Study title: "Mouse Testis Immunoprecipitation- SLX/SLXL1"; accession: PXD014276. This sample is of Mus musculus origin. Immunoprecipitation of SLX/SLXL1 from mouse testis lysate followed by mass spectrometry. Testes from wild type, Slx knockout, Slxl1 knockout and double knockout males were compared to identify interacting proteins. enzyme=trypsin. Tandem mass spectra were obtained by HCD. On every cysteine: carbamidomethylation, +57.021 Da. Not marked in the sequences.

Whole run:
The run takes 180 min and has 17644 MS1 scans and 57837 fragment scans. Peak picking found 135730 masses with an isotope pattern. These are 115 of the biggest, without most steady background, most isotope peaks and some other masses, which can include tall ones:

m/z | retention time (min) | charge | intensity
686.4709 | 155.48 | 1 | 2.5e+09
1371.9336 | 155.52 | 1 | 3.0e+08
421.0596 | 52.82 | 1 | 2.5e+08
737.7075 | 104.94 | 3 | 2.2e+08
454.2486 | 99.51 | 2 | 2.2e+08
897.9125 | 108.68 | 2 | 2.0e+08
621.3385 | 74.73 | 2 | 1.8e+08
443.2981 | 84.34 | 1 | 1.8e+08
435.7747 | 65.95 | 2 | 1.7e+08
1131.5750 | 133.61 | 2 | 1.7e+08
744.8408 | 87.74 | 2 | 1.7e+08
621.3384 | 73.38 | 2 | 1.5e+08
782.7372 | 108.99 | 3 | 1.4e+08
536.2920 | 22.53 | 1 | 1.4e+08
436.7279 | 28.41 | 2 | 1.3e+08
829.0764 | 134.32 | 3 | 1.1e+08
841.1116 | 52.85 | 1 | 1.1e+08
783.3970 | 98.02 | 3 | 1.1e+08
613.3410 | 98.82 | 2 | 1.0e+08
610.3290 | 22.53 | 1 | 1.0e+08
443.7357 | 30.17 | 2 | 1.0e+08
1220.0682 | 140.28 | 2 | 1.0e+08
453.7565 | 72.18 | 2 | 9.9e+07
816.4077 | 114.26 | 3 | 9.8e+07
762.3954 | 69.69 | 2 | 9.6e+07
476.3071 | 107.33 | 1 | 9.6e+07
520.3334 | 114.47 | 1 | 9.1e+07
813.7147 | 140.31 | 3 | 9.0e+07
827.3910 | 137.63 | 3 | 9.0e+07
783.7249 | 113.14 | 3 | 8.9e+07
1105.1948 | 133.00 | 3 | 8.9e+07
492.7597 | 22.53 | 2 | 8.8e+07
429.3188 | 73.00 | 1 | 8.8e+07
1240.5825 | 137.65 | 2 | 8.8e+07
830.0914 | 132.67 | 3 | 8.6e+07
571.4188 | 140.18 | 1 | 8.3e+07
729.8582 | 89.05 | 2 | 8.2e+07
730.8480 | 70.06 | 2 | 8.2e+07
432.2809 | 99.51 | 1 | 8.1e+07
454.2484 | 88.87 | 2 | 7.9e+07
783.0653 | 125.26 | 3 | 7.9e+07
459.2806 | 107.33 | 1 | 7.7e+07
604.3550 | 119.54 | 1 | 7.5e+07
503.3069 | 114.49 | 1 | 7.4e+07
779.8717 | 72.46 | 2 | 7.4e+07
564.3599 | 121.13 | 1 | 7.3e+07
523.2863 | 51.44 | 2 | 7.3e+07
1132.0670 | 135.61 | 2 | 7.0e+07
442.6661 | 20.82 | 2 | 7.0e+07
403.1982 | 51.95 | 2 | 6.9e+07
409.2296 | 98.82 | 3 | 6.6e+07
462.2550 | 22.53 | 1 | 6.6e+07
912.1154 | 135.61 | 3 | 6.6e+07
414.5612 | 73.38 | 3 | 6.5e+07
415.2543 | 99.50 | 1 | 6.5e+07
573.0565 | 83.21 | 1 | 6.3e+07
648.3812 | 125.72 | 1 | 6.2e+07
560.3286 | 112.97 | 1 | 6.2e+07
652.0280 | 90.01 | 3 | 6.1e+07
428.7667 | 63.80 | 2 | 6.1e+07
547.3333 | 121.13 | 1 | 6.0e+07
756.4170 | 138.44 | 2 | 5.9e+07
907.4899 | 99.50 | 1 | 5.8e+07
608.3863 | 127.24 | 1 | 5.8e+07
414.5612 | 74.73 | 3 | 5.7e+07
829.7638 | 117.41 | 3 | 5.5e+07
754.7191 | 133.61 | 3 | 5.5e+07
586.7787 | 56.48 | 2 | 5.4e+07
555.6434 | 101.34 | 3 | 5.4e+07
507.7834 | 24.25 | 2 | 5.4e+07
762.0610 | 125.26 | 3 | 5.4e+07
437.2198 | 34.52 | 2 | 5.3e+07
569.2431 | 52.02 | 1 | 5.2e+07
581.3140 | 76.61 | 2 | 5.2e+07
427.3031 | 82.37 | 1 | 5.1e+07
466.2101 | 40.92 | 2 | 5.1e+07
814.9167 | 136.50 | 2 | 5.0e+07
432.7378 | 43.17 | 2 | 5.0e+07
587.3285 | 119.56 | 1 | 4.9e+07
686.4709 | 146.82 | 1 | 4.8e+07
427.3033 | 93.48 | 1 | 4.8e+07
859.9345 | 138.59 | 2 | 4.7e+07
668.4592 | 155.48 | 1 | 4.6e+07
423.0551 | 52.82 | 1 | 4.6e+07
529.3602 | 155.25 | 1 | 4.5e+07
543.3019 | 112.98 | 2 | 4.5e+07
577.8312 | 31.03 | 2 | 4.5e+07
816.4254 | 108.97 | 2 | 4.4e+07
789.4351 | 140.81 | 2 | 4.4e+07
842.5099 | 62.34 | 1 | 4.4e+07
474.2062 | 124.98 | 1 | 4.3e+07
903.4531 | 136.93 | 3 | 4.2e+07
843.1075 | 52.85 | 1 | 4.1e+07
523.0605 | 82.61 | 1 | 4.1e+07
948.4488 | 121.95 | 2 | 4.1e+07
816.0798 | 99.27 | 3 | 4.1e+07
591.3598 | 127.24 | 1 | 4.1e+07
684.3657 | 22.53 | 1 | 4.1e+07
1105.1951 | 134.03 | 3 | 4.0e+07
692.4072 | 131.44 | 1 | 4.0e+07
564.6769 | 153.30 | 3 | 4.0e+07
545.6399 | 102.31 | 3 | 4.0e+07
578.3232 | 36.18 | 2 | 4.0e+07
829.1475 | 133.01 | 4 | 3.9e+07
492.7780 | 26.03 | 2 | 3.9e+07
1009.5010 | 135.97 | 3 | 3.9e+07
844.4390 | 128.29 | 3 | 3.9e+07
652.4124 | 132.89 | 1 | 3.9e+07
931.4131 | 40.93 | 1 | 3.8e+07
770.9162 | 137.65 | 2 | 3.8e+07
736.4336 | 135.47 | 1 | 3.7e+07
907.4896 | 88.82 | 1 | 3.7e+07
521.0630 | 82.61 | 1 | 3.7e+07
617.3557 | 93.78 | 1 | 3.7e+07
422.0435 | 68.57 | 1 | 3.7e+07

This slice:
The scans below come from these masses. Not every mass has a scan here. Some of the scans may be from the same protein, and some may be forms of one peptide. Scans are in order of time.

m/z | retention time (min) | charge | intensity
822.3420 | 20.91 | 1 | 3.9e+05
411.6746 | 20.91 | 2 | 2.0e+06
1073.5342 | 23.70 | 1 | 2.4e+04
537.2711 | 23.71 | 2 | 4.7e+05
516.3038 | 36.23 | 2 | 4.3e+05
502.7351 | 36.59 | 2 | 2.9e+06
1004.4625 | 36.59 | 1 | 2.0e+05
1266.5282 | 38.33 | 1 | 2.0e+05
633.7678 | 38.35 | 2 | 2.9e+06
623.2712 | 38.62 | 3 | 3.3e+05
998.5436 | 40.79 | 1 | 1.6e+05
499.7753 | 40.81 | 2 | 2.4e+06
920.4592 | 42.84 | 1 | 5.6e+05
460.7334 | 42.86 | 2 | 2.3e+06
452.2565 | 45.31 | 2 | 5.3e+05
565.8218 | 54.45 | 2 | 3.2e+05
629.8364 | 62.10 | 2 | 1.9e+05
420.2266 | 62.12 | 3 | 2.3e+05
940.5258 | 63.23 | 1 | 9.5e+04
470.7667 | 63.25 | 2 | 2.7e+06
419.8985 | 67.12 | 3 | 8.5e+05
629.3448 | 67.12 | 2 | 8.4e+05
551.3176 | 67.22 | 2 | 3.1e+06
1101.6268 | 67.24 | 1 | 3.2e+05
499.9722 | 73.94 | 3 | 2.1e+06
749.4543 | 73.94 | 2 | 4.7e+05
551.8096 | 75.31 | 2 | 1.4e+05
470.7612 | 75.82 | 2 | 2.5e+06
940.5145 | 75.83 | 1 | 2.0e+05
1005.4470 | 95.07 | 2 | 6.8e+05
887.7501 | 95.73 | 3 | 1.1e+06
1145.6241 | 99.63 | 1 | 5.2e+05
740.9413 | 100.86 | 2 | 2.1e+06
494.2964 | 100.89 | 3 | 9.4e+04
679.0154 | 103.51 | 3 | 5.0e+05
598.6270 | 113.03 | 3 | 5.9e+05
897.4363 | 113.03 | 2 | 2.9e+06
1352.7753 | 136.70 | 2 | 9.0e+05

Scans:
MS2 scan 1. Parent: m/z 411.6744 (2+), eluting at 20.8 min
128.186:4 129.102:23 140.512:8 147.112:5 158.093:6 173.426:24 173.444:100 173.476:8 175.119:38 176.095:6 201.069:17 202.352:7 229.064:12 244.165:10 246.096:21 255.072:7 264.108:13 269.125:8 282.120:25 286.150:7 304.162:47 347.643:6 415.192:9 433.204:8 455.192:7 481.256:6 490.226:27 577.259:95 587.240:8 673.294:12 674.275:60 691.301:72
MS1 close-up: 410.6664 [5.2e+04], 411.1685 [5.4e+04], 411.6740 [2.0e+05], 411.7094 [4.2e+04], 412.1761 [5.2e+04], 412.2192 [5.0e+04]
Fragment ions: y1-NH3 at 158.093, y1 at 175.119, b2-NH3 at 229.064, y2-H2O at 286.150, y2 at 304.162, y3-H2O at 415.192, y3 at 433.204, y4 at 490.226, y5 at 577.259, y6-H2O at 673.294, y6-NH3 at 674.275, y6 at 691.301
Interpretation: MNSGEER
Reliability: near certain
Alternative assignments: nothing close
Protein: Serine/threonine-protein kinase Nek1 (Nek1, P51954)

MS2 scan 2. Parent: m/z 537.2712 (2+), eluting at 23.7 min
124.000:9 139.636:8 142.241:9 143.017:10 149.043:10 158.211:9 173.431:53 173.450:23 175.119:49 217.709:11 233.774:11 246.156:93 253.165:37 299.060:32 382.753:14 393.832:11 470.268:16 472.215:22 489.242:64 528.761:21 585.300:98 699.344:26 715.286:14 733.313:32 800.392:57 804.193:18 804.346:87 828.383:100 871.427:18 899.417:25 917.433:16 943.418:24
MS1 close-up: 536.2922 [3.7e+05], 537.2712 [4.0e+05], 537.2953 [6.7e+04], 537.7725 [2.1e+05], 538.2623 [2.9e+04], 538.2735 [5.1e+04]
Fragment ions: y1 at 175.119, y2 at 246.156, b2-NH3 at 253.165, b4 at 470.268, y4-NH3 at 472.215, y4 at 489.242, prec-NH3++ at 528.761, b5 at 585.300, b6 at 699.344, y6 at 733.313, a7 at 800.392, y7 at 804.346, b7 at 828.383, a8 at 871.427, b8 at 899.417, y8-NH3 at 943.418
Interpretation: LRAEDNEAR
Reliability: near certain
Alternative assignments: nothing close
Protein: Serine/threonine-protein kinase Nek1 (Nek1, P51954)

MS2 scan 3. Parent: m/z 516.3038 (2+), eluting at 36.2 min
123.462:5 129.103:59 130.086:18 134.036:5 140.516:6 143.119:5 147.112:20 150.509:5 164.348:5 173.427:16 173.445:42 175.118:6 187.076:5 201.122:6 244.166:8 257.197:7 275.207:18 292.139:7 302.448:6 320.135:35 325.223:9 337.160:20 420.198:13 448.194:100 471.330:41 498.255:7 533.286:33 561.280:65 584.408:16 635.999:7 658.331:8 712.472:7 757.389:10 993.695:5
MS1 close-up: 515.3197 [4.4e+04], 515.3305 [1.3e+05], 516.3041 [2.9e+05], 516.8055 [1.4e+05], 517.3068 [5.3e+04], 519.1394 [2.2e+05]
Fragment ions: y1-H2O at 129.103, y1-NH3 at 130.086, y1 at 147.112, y2-H2O at 257.197, y2 at 275.207, a3 at 292.139, b3 at 320.135, internal-PVK at 325.223, internal-AHQ at 337.160, a4 at 420.198, b4 at 448.194, y4 at 471.330, a5 at 533.286, b5 at 561.280, y5 at 584.408, b6 at 658.331, y6 at 712.472, b7 at 757.389
Interpretation: (-17.03)-QAHQIPVKK
Reliability: near certain
Alternative assignments: nothing close
Protein: Serine/threonine-protein kinase Nek1 (Nek1, P51954)

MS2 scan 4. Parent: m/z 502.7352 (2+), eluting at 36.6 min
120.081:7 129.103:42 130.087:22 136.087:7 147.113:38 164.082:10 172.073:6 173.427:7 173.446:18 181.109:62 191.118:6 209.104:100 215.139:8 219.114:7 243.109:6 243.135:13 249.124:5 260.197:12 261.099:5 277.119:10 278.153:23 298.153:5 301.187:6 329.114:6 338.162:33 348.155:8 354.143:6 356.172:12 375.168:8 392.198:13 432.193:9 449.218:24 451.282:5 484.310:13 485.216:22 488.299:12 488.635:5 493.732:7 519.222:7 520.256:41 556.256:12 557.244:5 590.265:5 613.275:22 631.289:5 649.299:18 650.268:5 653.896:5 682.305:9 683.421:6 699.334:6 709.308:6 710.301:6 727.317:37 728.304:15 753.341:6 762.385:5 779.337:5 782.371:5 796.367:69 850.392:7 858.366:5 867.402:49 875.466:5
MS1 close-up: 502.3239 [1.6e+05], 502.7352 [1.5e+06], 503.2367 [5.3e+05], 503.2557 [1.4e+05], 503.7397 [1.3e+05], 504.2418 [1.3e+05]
Fragment ions: imm. F at 120.081, y1-H2O at 129.103, y1-NH3 at 130.087, y1 at 147.113, internal-GN at 172.073, a2 at 181.109, internal-AF-CO at 191.118, b2 at 209.104, internal-AF at 219.114, b4++ at 243.109, internal-FE-CO at 249.124, internal-FE at 277.119, y2 at 278.153, b3-H2O at 338.162, internal-AFE at 348.155, b3 at 356.172, y3-NH3 at 375.168, y3 at 392.198, y4-NH3 at 432.193, y4 at 449.218, b4 at 485.216, prec-H2O++ at 493.732, y5 at 520.256, b5 at 556.256, b6 at 613.275, y6-H2O at 631.289, y6 at 649.299, b7-H2O at 709.308, b7 at 727.317, y7-NH3 at 779.337, y7 at 796.367, b8 at 858.366, y8 at 867.402
Interpretation: HAFEAGNMK
Reliability: near certain
Alternative assignments: nothing close
Protein: Serine/threonine-protein kinase Nek1 (Nek1, P51954)

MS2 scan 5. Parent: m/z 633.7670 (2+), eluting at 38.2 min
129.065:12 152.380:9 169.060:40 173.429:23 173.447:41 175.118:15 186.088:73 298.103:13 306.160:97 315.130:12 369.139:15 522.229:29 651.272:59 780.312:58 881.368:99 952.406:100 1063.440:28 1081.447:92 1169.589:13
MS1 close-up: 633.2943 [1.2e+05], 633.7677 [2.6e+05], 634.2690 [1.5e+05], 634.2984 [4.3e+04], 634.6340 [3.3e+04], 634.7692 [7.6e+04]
Fragment ions: b2-NH3 at 169.060, y1 at 175.118, b2 at 186.088, b3-NH3 at 298.103, y2 at 306.160, b3 at 315.130, b4-NH3 at 369.139, y4 at 522.229, y5 at 651.272, y6 at 780.312, y7 at 881.368, y8 at 952.406, y9-H2O at 1063.440, y9 at 1081.447
Interpretation: GQEATEETDMR
Reliability: near certain
Alternative assignments: nothing close
Protein: Serine/threonine-protein kinase Nek1 (Nek1, P51954)

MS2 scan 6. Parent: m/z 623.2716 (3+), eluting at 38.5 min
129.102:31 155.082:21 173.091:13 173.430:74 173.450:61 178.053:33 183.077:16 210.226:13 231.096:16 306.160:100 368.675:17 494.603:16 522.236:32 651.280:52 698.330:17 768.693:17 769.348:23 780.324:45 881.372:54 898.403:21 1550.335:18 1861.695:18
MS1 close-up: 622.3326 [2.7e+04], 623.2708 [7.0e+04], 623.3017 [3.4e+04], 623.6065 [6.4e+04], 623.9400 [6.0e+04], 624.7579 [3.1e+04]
Compared with scan 5, this peptide measures about 601.27 Da heavier. Shared peaks include that scan's y2, y4, y5, y6 and y7.
Fragment ions: a2 at 173.091, b2-H2O at 183.077, y2 at 306.160, y4 at 522.236, y5 at 651.280, b8-H2O at 769.348, y6 at 780.324, y7 at 881.372, b9-H2O at 898.403
Interpretation: EADGTKGQEATEETDMR
Reliability: very likely
Alternative assignments: nothing close
Protein: Serine/threonine-protein kinase Nek1 (Nek1, P51954)

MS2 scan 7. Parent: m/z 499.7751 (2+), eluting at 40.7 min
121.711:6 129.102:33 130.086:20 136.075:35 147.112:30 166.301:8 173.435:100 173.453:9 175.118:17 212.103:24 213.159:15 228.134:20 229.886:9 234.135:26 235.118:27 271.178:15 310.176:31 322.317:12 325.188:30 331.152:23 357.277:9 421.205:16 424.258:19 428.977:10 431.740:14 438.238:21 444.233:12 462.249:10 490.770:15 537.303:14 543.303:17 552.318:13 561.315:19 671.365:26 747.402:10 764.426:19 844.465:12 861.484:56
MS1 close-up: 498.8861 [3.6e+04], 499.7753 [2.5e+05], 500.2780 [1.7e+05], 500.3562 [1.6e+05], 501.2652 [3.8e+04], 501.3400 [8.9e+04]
Fragment ions: y1-H2O at 129.102, y1-NH3 at 130.086, imm. Y at 136.075, y1 at 147.112, internal-PN at 212.103, internal-IV at 213.159, internal-NI at 228.134, b2 at 235.118, y2 at 310.176, internal-PNI at 325.188, b3-H2O at 331.152, y3-NH3 at 421.205, internal-PNIV at 424.258, y3 at 438.238, b4-H2O at 444.233, b4 at 462.249, prec-H2O++ at 490.770, y4 at 537.303, b5-H2O at 543.303, internal-PNIVQ at 552.318, b5 at 561.315, b6-H2O at 671.365, y6-NH3 at 747.402, y6 at 764.426, y7-NH3 at 844.465, y7 at 861.484
Interpretation: HPNIVQYK
Reliability: near certain
Alternative assignments: nothing close
Protein: Serine/threonine-protein kinase Nek1 (Nek1, P51954)

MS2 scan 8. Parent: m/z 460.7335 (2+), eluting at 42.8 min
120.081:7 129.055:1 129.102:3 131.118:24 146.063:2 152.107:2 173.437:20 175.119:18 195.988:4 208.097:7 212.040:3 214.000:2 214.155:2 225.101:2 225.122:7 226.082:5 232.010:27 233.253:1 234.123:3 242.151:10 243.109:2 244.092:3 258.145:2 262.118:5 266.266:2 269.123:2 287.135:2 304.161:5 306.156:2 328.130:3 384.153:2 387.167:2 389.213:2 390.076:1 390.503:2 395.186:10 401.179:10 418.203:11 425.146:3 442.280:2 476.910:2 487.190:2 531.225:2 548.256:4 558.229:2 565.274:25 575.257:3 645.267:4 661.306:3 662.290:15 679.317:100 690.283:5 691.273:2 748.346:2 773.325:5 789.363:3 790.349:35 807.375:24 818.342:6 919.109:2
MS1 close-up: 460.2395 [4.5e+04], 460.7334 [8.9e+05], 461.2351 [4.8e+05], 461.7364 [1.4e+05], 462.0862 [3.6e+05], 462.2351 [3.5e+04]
Fragment ions: imm. F at 120.081, y1 at 175.119, a2 at 214.155, b2-NH3 at 225.122, internal-NE-H2O at 226.082, internal-NF-CO at 234.123, b2 at 242.151, internal-QN at 243.109, internal-NE at 244.092, internal-NF at 262.118, y2-NH3 at 287.135, y2 at 304.161, y6-H2O++ at 395.186, y3-NH3 at 401.179, y3 at 418.203, y4 at 565.274, y5-H2O at 661.306, y5-NH3 at 662.290, y5 at 679.317, y6-H2O at 789.363, y6-NH3 at 790.349, y6 at 807.375
Interpretation: LQNFNER
Reliability: near certain
Alternative assignments: nothing close
Protein: Serine/threonine-protein kinase Nek1 (Nek1, P51954)

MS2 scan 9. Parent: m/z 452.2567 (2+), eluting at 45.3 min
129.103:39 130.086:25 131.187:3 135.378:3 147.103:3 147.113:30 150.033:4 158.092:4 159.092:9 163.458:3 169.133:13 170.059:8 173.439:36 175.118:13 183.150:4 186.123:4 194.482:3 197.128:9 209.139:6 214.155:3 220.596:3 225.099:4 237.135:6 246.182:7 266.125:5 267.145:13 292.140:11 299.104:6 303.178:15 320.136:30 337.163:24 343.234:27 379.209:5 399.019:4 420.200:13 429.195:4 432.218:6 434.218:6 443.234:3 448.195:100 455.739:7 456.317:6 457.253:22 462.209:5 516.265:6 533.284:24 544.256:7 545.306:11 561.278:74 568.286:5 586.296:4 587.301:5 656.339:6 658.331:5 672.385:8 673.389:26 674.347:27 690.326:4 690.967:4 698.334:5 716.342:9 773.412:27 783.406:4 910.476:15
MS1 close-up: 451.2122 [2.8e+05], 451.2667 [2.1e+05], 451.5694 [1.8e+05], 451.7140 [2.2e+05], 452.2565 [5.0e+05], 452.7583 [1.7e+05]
Against scan 3, the neutral mass is about 128.09 Da lighter. Recurring here: scan 3's b3, b4, b5, b6 and y1. Shifted by that mass: scan 3's y4 to 343.234 (y3 here), y5 to 456.317 (y4 here).
Fragment ions: y1-H2O at 129.103, y1-NH3 at 130.086, y1 at 147.113, y2 at 246.182, a3 at 292.140, b3 at 320.136, internal-AHQ at 337.163, y3 at 343.234, internal-HQI at 379.209, a4 at 420.200, b4 at 448.195, y4 at 456.317, a5 at 533.284, b5-NH3 at 544.256, b5 at 561.278, b6 at 658.331
Interpretation: (-17.03)-QAHQIPVK
Reliability: near certain
Alternative assignments: nothing close
Protein: Serine/threonine-protein kinase Nek1 (Nek1, P51954)

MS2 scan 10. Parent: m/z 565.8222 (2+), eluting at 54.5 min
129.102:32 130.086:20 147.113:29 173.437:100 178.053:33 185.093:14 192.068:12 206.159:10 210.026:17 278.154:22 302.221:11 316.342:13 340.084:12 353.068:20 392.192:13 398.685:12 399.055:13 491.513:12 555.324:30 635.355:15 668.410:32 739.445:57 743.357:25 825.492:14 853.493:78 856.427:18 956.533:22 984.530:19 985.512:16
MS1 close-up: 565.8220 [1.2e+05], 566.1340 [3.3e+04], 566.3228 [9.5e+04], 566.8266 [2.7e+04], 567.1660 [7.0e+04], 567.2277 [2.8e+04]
Fragment ions: y1-H2O at 129.102, y1-NH3 at 130.086, y1 at 147.113, y2 at 278.154, y3 at 392.192, b5 at 555.324, b6 at 668.410, b7 at 739.445, a8 at 825.492, b8 at 853.493, y9-H2O at 956.533, b9 at 984.530
Interpretation: REVAVLANMK
Reliability: near certain
Alternative assignments: nothing close
Protein: Serine/threonine-protein kinase Nek1 (Nek1, P51954)

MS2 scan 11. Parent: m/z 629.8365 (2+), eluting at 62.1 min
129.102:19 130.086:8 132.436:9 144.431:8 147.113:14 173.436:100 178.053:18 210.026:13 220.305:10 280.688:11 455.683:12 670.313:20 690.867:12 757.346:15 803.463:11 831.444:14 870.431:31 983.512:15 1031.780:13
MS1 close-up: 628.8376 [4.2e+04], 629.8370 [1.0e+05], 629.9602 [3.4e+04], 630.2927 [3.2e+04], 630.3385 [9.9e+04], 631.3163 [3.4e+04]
Fragment ions: y1-H2O at 129.102, y1-NH3 at 130.086, y1 at 147.113, b6 at 670.313, b7 at 757.346, b8 at 870.431, b9 at 983.512
Interpretation: DRPSVN(+0.98)SILEK
Reliability: very likely
Alternative assignments: nothing close
Protein: Serine/threonine-protein kinase Nek1 (Nek1, P51954)

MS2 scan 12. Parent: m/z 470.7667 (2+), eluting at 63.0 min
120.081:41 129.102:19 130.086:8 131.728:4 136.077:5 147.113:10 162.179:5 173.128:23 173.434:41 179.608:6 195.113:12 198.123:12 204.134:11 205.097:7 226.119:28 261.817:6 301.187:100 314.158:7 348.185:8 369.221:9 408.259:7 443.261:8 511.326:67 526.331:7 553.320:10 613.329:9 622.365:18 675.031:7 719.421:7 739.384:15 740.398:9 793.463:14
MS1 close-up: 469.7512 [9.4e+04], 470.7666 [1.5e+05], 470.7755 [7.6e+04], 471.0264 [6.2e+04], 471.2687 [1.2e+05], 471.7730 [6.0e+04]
Fragment ions: imm. F at 120.081, y1-H2O at 129.102, y1-NH3 at 130.086, y1 at 147.113, internal-PQ-CO at 198.123, y2 at 204.134, b2 at 205.097, internal-PQ at 226.119, y3 at 301.187, y5 at 511.326, y8 at 793.463
Interpretation: FGPQPLPGK
Reliability: near certain
Alternative assignments: nothing close
Protein: Serine/threonine-protein kinase Nek1 (Nek1, P51954)

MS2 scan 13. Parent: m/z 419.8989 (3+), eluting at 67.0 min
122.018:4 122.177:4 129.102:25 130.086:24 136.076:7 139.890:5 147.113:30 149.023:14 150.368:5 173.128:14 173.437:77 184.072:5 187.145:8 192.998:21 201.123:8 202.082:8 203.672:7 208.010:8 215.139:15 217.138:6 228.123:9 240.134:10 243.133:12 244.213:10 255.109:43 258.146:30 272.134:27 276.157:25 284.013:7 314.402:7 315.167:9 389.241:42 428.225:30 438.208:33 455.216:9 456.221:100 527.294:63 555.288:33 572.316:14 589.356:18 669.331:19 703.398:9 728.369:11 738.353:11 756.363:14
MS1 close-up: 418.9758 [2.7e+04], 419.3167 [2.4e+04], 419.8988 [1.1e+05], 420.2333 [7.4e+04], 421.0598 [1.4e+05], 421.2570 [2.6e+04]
Compared with scan 11, this peptide measures about 0.98 Da lighter. The peaks in common include scan 11's y1. Shifted by that mass: that scan's b6 to 669.331, b7 to 756.363.
Fragment ions: y1-H2O at 129.102, y1-NH3 at 130.086, y1 at 147.113, internal-SI-CO at 173.128, internal-NS-H2O at 184.072, internal-SI at 201.123, internal-NS at 202.082, internal-LE-CO at 215.139, internal-LE at 243.133, b2-NH3 at 255.109, y2-H2O at 258.146, b2 at 272.134, y2 at 276.157, internal-NSI at 315.167, y3 at 389.241, a4 at 428.225, b4-H2O at 438.208, b4 at 456.221, a5 at 527.294, b5 at 555.288, y5 at 589.356, b6 at 669.331, y6 at 703.398, a7 at 728.369, b7-H2O at 738.353, b7 at 756.363
Interpretation: DRPSVNSILEK
Reliability: near certain
Alternative assignments: nothing close
Protein: Serine/threonine-protein kinase Nek1 (Nek1, P51954)

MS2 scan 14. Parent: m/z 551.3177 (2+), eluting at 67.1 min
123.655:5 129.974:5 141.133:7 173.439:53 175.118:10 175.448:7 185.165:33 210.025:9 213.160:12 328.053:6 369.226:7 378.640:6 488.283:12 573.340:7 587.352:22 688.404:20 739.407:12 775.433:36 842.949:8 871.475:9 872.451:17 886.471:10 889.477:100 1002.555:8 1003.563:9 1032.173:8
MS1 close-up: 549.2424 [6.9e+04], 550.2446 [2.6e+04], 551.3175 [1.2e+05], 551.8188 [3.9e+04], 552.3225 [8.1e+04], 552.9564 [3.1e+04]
Fragment ions: y1 at 175.118, a2 at 185.165, b2 at 213.160, y4 at 488.283, y5 at 587.352, y6 at 688.404, y7 at 775.433, y8-NH3 at 872.451, y8 at 889.477, y9 at 1002.555, y9 isotope at 1003.563
Interpretation: VLNSTVELAR
Reliability: near certain
Alternative assignments: nothing close
Protein: Serine/threonine-protein kinase Nek1 (Nek1, P51954)

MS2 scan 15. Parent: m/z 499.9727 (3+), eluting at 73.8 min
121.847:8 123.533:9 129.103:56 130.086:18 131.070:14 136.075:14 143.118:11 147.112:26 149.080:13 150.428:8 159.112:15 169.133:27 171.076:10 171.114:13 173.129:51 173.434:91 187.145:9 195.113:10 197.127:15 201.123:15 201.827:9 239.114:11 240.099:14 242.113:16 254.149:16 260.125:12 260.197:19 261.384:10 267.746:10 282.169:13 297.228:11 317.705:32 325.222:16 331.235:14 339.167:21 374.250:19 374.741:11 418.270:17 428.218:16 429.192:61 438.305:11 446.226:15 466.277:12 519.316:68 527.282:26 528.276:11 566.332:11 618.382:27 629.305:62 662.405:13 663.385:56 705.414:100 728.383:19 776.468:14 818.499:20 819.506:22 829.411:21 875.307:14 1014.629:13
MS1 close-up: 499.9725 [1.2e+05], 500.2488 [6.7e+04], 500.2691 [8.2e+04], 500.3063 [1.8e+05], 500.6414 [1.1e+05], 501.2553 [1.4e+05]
Fragment ions: y1-H2O at 129.103, y1-NH3 at 130.086, y1 at 147.112, y4-NH3++ at 201.123, b2-H2O at 239.114, b2-NH3 at 240.099, internal-TSA-H2O at 242.113, internal-TSA at 260.125, y2 at 260.197, b5-H2O++ at 282.169, internal-VKP at 325.222, y3 at 331.235, b3-NH3 at 339.167, y4 at 418.270, internal-KPVI at 438.305, b4-H2O at 466.277, y5 at 519.316, y6 at 618.382, b6-H2O at 662.405, b6-NH3 at 663.385, y7 at 705.414, b7-NH3 at 776.468, y8 at 818.499, y10 at 1014.629
Interpretation: QQVKPVISVTSALK
Reliability: near certain
Alternative assignments: nothing close
Protein: Serine/threonine-protein kinase Nek1 (Nek1, P51954)

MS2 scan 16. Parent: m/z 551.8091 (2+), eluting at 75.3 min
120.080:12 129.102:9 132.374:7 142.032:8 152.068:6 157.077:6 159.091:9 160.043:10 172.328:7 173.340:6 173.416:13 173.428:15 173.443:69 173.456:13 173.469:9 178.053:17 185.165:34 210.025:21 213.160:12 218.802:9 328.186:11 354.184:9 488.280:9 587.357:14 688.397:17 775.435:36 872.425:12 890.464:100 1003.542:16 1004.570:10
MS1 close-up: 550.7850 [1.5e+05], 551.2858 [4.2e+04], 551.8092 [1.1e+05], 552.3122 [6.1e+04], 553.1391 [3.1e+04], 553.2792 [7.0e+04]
Compared with scan 14, the neutral mass is about 0.98 Da heavier. Shared peaks include that scan's b2, y4, y5, y6 and y7. Moved by the same mass: that scan's y8 to 890.464, y9 to 1003.542.
Fragment ions: a2 at 185.165, b2 at 213.160, b3 at 328.186, y4 at 488.280, y5 at 587.357, y6 at 688.397, y7 at 775.435, y8 at 890.464, y9 at 1003.542
Interpretation: VLN(+0.98)STVELAR
Reliability: near certain
Alternative assignments: nothing close
Protein: Serine/threonine-protein kinase Nek1 (Nek1, P51954)

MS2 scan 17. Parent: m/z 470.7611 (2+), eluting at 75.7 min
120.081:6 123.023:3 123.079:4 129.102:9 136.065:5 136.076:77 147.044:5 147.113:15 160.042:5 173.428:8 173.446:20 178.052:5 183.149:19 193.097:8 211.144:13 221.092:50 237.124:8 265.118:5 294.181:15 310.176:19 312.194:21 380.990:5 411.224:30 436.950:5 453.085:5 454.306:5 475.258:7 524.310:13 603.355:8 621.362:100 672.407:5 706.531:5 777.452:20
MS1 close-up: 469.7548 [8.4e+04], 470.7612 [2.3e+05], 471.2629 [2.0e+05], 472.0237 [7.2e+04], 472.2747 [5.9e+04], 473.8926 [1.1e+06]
Fragment ions: y1-H2O at 129.102, imm. Y at 136.076, y1 at 147.113, internal-PL-CO at 183.149, a2 at 193.097, internal-PL at 211.144, b2 at 221.092, internal-TY-CO at 237.124, internal-TY at 265.118, internal-PLT-H2O at 294.181, y2 at 310.176, internal-PLT at 312.194, y3 at 411.224, internal-PLTY at 475.258, y4 at 524.310, y5-H2O at 603.355, y5 at 621.362, y7 at 777.452
Interpretation: YGVPLTYK
Reliability: near certain
Alternative assignments: nothing close
Protein: Serine/threonine-protein kinase Nek1 (Nek1, P51954)

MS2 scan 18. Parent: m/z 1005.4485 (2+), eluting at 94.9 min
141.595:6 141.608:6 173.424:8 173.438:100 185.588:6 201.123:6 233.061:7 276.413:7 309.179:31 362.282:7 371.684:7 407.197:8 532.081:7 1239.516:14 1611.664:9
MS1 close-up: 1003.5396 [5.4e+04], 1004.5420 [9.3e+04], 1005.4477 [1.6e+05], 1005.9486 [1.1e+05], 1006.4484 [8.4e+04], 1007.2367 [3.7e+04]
Fragment ions: a2 at 201.123, y3 at 407.197, y10 at 1239.516, y14 at 1611.664
Interpretation: EVGLDGSLTDTQEEEMEK
Reliability: toss-up
Alternative assignments: nothing close
Protein: Serine/threonine-protein kinase Nek1 (Nek1, P51954), if the peptide is right

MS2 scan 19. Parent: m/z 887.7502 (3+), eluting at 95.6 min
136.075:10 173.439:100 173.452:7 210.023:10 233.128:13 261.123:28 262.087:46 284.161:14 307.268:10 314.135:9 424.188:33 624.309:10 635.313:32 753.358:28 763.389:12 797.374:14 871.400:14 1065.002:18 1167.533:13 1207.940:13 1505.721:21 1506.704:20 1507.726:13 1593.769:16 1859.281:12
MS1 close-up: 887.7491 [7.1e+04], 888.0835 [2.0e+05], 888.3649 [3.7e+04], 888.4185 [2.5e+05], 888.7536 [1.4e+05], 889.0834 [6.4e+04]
Fragment ions: imm. Y at 136.075, y4-NH3++ at 261.123, b2 at 262.087, internal-SPE at 314.135, internal-PYY at 424.188, internal-PYYLS at 624.309, y5 at 635.313, y12++ at 753.358, y17++ at 1065.002, y12 at 1505.721
Interpretation: TCIGTPYYLSPEICENKPYNNK
Reliability: toss-up
Alternative assignments: nothing close
Protein: Serine/threonine-protein kinase Nek1 (Nek1, P51954), if the peptide is right

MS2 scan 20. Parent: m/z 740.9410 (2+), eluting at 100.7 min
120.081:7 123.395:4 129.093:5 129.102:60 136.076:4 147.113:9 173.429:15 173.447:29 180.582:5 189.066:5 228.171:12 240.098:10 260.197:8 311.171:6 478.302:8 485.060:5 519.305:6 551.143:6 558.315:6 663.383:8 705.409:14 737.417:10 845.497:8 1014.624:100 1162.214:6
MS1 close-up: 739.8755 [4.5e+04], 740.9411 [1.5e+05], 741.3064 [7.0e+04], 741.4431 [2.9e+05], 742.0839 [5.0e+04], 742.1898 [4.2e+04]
Against scan 15, this peptide measures about 17.03 Da lighter. The peaks in common include scan 15's y1, y2, y7 and y10.
Fragment ions: y1-H2O at 129.102, y1 at 147.113, internal-VK at 228.171, b2 at 240.098, y2 at 260.197, a3 at 311.171, b6 at 663.383, y7 at 705.409, b8-H2O at 845.497, y10 at 1014.624
Interpretation: (-17.03)-QQVKPVISVTSALK
Reliability: near certain
Alternative assignments: nothing close
Protein: Serine/threonine-protein kinase Nek1 (Nek1, P51954)

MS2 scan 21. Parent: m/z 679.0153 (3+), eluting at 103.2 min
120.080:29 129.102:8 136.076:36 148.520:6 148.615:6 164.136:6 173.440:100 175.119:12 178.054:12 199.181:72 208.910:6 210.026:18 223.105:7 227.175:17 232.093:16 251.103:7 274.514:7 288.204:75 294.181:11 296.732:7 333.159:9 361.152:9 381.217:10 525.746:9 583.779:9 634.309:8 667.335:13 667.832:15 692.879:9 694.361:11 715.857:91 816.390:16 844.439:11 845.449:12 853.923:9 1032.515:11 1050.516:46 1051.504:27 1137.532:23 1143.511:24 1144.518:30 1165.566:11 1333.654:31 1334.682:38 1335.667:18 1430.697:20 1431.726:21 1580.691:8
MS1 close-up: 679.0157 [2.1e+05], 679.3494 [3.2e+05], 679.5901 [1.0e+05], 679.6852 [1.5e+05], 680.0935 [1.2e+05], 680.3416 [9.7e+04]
Fragment ions: imm. F at 120.080, imm. Y at 136.076, y1 at 175.119, a2 at 199.181, b2 at 227.175, internal-SGS at 232.093, internal-YS at 251.103, y2 at 288.204, internal-PPV at 294.181, y11++ at 667.335, y11++ isotope at 667.832, y12++ at 715.857, y6 at 816.390, y9 at 1137.532, y11 at 1333.654, y12 at 1430.697
Interpretation: IISGSFPPVSPHYSYDLR
Reliability: very likely
Alternative assignments: nothing close
Protein: Serine/threonine-protein kinase Nek1 (Nek1, P51954)

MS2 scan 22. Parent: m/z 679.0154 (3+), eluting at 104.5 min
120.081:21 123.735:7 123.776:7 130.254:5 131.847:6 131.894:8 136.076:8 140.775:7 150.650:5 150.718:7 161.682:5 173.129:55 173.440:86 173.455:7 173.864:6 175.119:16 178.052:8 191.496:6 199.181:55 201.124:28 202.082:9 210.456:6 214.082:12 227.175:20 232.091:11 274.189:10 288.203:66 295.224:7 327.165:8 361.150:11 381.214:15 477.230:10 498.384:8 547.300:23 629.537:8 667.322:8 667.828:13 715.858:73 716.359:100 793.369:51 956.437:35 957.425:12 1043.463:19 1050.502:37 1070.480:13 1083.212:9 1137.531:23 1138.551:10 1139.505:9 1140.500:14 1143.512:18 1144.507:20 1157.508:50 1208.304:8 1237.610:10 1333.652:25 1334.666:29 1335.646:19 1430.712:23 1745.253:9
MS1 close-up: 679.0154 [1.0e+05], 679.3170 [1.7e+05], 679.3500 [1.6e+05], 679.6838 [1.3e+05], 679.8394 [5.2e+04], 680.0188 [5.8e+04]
Same precursor as scan 21. Recurring here: scan 21's b2, y1, y2, y9, y11, y11++, y12 and y12++.
Fragment ions: imm. F at 120.081, imm. Y at 136.076, y1 at 175.119, a2 at 199.181, internal-SGS-H2O at 214.082, b2 at 227.175, internal-SGS at 232.091, y2 at 288.203, y5++ at 327.165, internal-PPVS at 381.214, y7++ at 477.230, y11++ at 667.322, y11++ isotope at 667.828, y12++ at 715.858, y12++ isotope at 716.359, y8 at 1050.502, y9 at 1137.531, y11 at 1333.652, y11 isotope at 1334.666, y12 at 1430.712
Interpretation: IISGSFPPVSPHYSYDLR
Reliability: near certain
Alternative assignments: nothing close
Protein: Serine/threonine-protein kinase Nek1 (Nek1, P51954)

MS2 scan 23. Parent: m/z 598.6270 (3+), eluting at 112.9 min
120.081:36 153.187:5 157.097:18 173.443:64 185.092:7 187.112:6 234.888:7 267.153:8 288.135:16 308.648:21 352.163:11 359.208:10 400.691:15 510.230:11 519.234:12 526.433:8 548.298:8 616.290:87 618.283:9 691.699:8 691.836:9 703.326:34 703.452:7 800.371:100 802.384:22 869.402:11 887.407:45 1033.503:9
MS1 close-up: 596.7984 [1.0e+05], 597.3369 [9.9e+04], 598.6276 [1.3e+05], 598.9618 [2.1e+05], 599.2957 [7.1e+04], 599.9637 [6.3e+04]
Fragment ions: imm. F at 120.081, internal-SP-CO at 157.097, internal-SP at 185.092, b3-H2O at 288.135, y5++ at 308.648, y6++ at 352.163, y3 at 359.208, y7++ at 400.691, b5 at 510.230, y4 at 519.234, y5 at 616.290, y6 at 703.326, y7 at 800.371, y8-H2O at 869.402, y8 at 887.407
Interpretation: ASFFGIGGAVSPSPCSPR
Reliability: very likely
Alternative assignments: nothing close
Protein: Serine/threonine-protein kinase Nek1 (Nek1, P51954)

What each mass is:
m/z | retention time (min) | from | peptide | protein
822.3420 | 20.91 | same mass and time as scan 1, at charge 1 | MNSGEER | Nek1
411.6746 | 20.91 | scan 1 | MNSGEER | Nek1
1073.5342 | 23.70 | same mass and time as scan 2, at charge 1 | LRAEDNEAR | Nek1
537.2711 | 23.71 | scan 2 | LRAEDNEAR | Nek1
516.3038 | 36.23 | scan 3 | (-17.03)-QAHQIPVKK | Nek1
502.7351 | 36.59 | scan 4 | HAFEAGNMK | Nek1
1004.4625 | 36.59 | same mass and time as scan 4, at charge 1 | HAFEAGNMK | Nek1
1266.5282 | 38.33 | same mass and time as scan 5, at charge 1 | GQEATEETDMR | Nek1
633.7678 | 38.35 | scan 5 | GQEATEETDMR | Nek1
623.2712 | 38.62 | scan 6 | EADGTKGQEATEETDMR | Nek1
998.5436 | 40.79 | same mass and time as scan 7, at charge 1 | HPNIVQYK | Nek1
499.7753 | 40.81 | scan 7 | HPNIVQYK | Nek1
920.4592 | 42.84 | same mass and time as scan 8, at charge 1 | LQNFNER | Nek1
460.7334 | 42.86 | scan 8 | LQNFNER | Nek1
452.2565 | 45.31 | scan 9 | (-17.03)-QAHQIPVK | Nek1
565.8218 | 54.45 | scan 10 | REVAVLANMK | Nek1
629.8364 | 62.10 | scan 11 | DRPSVN(+0.98)SILEK | Nek1
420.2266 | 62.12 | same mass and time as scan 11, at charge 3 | DRPSVN(+0.98)SILEK | Nek1
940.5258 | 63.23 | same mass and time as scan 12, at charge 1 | FGPQPLPGK | Nek1
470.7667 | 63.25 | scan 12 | FGPQPLPGK | Nek1
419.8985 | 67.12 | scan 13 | DRPSVNSILEK | Nek1
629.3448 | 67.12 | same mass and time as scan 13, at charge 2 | DRPSVNSILEK | Nek1
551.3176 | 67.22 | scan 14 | VLNSTVELAR | Nek1
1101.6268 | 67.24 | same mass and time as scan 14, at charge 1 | VLNSTVELAR | Nek1
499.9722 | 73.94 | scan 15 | QQVKPVISVTSALK | Nek1
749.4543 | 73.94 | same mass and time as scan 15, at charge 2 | QQVKPVISVTSALK | Nek1
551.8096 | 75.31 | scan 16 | VLN(+0.98)STVELAR | Nek1
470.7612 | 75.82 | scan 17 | YGVPLTYK | Nek1
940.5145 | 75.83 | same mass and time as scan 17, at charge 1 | YGVPLTYK | Nek1
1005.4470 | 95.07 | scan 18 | EVGLDGSLTDTQEEEMEK (uncertain) | Nek1, if the peptide is right
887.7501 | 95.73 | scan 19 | TCIGTPYYLSPEICENKPYNNK (uncertain) | Nek1, if the peptide is right
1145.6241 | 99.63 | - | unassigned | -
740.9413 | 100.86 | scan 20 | (-17.03)-QQVKPVISVTSALK | Nek1
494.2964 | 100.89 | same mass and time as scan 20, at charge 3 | (-17.03)-QQVKPVISVTSALK | Nek1
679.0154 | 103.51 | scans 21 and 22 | IISGSFPPVSPHYSYDLR | Nek1
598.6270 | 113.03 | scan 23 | ASFFGIGGAVSPSPCSPR | Nek1
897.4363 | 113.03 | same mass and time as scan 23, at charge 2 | ASFFGIGGAVSPSPCSPR | Nek1
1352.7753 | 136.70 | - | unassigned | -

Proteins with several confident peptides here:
- Scans 1, 2, 3, 4, 5, 6, 7, 8, 9, 10, 11, 12, 13, 14, 15, 16, 17, 20, 21, 22 and 23: 17 peptides of Serine/threonine-protein kinase Nek1 (Nek1, P51954). These scans cover residues 50-67, 152-161, 201-209, 215-232, 245-255, 283-291, 315-322, 340-355, 422-439, 455-463, 521-527, 540-556 and 622-635 of its 1203 residues. Scans 18 and 19 may belong here too.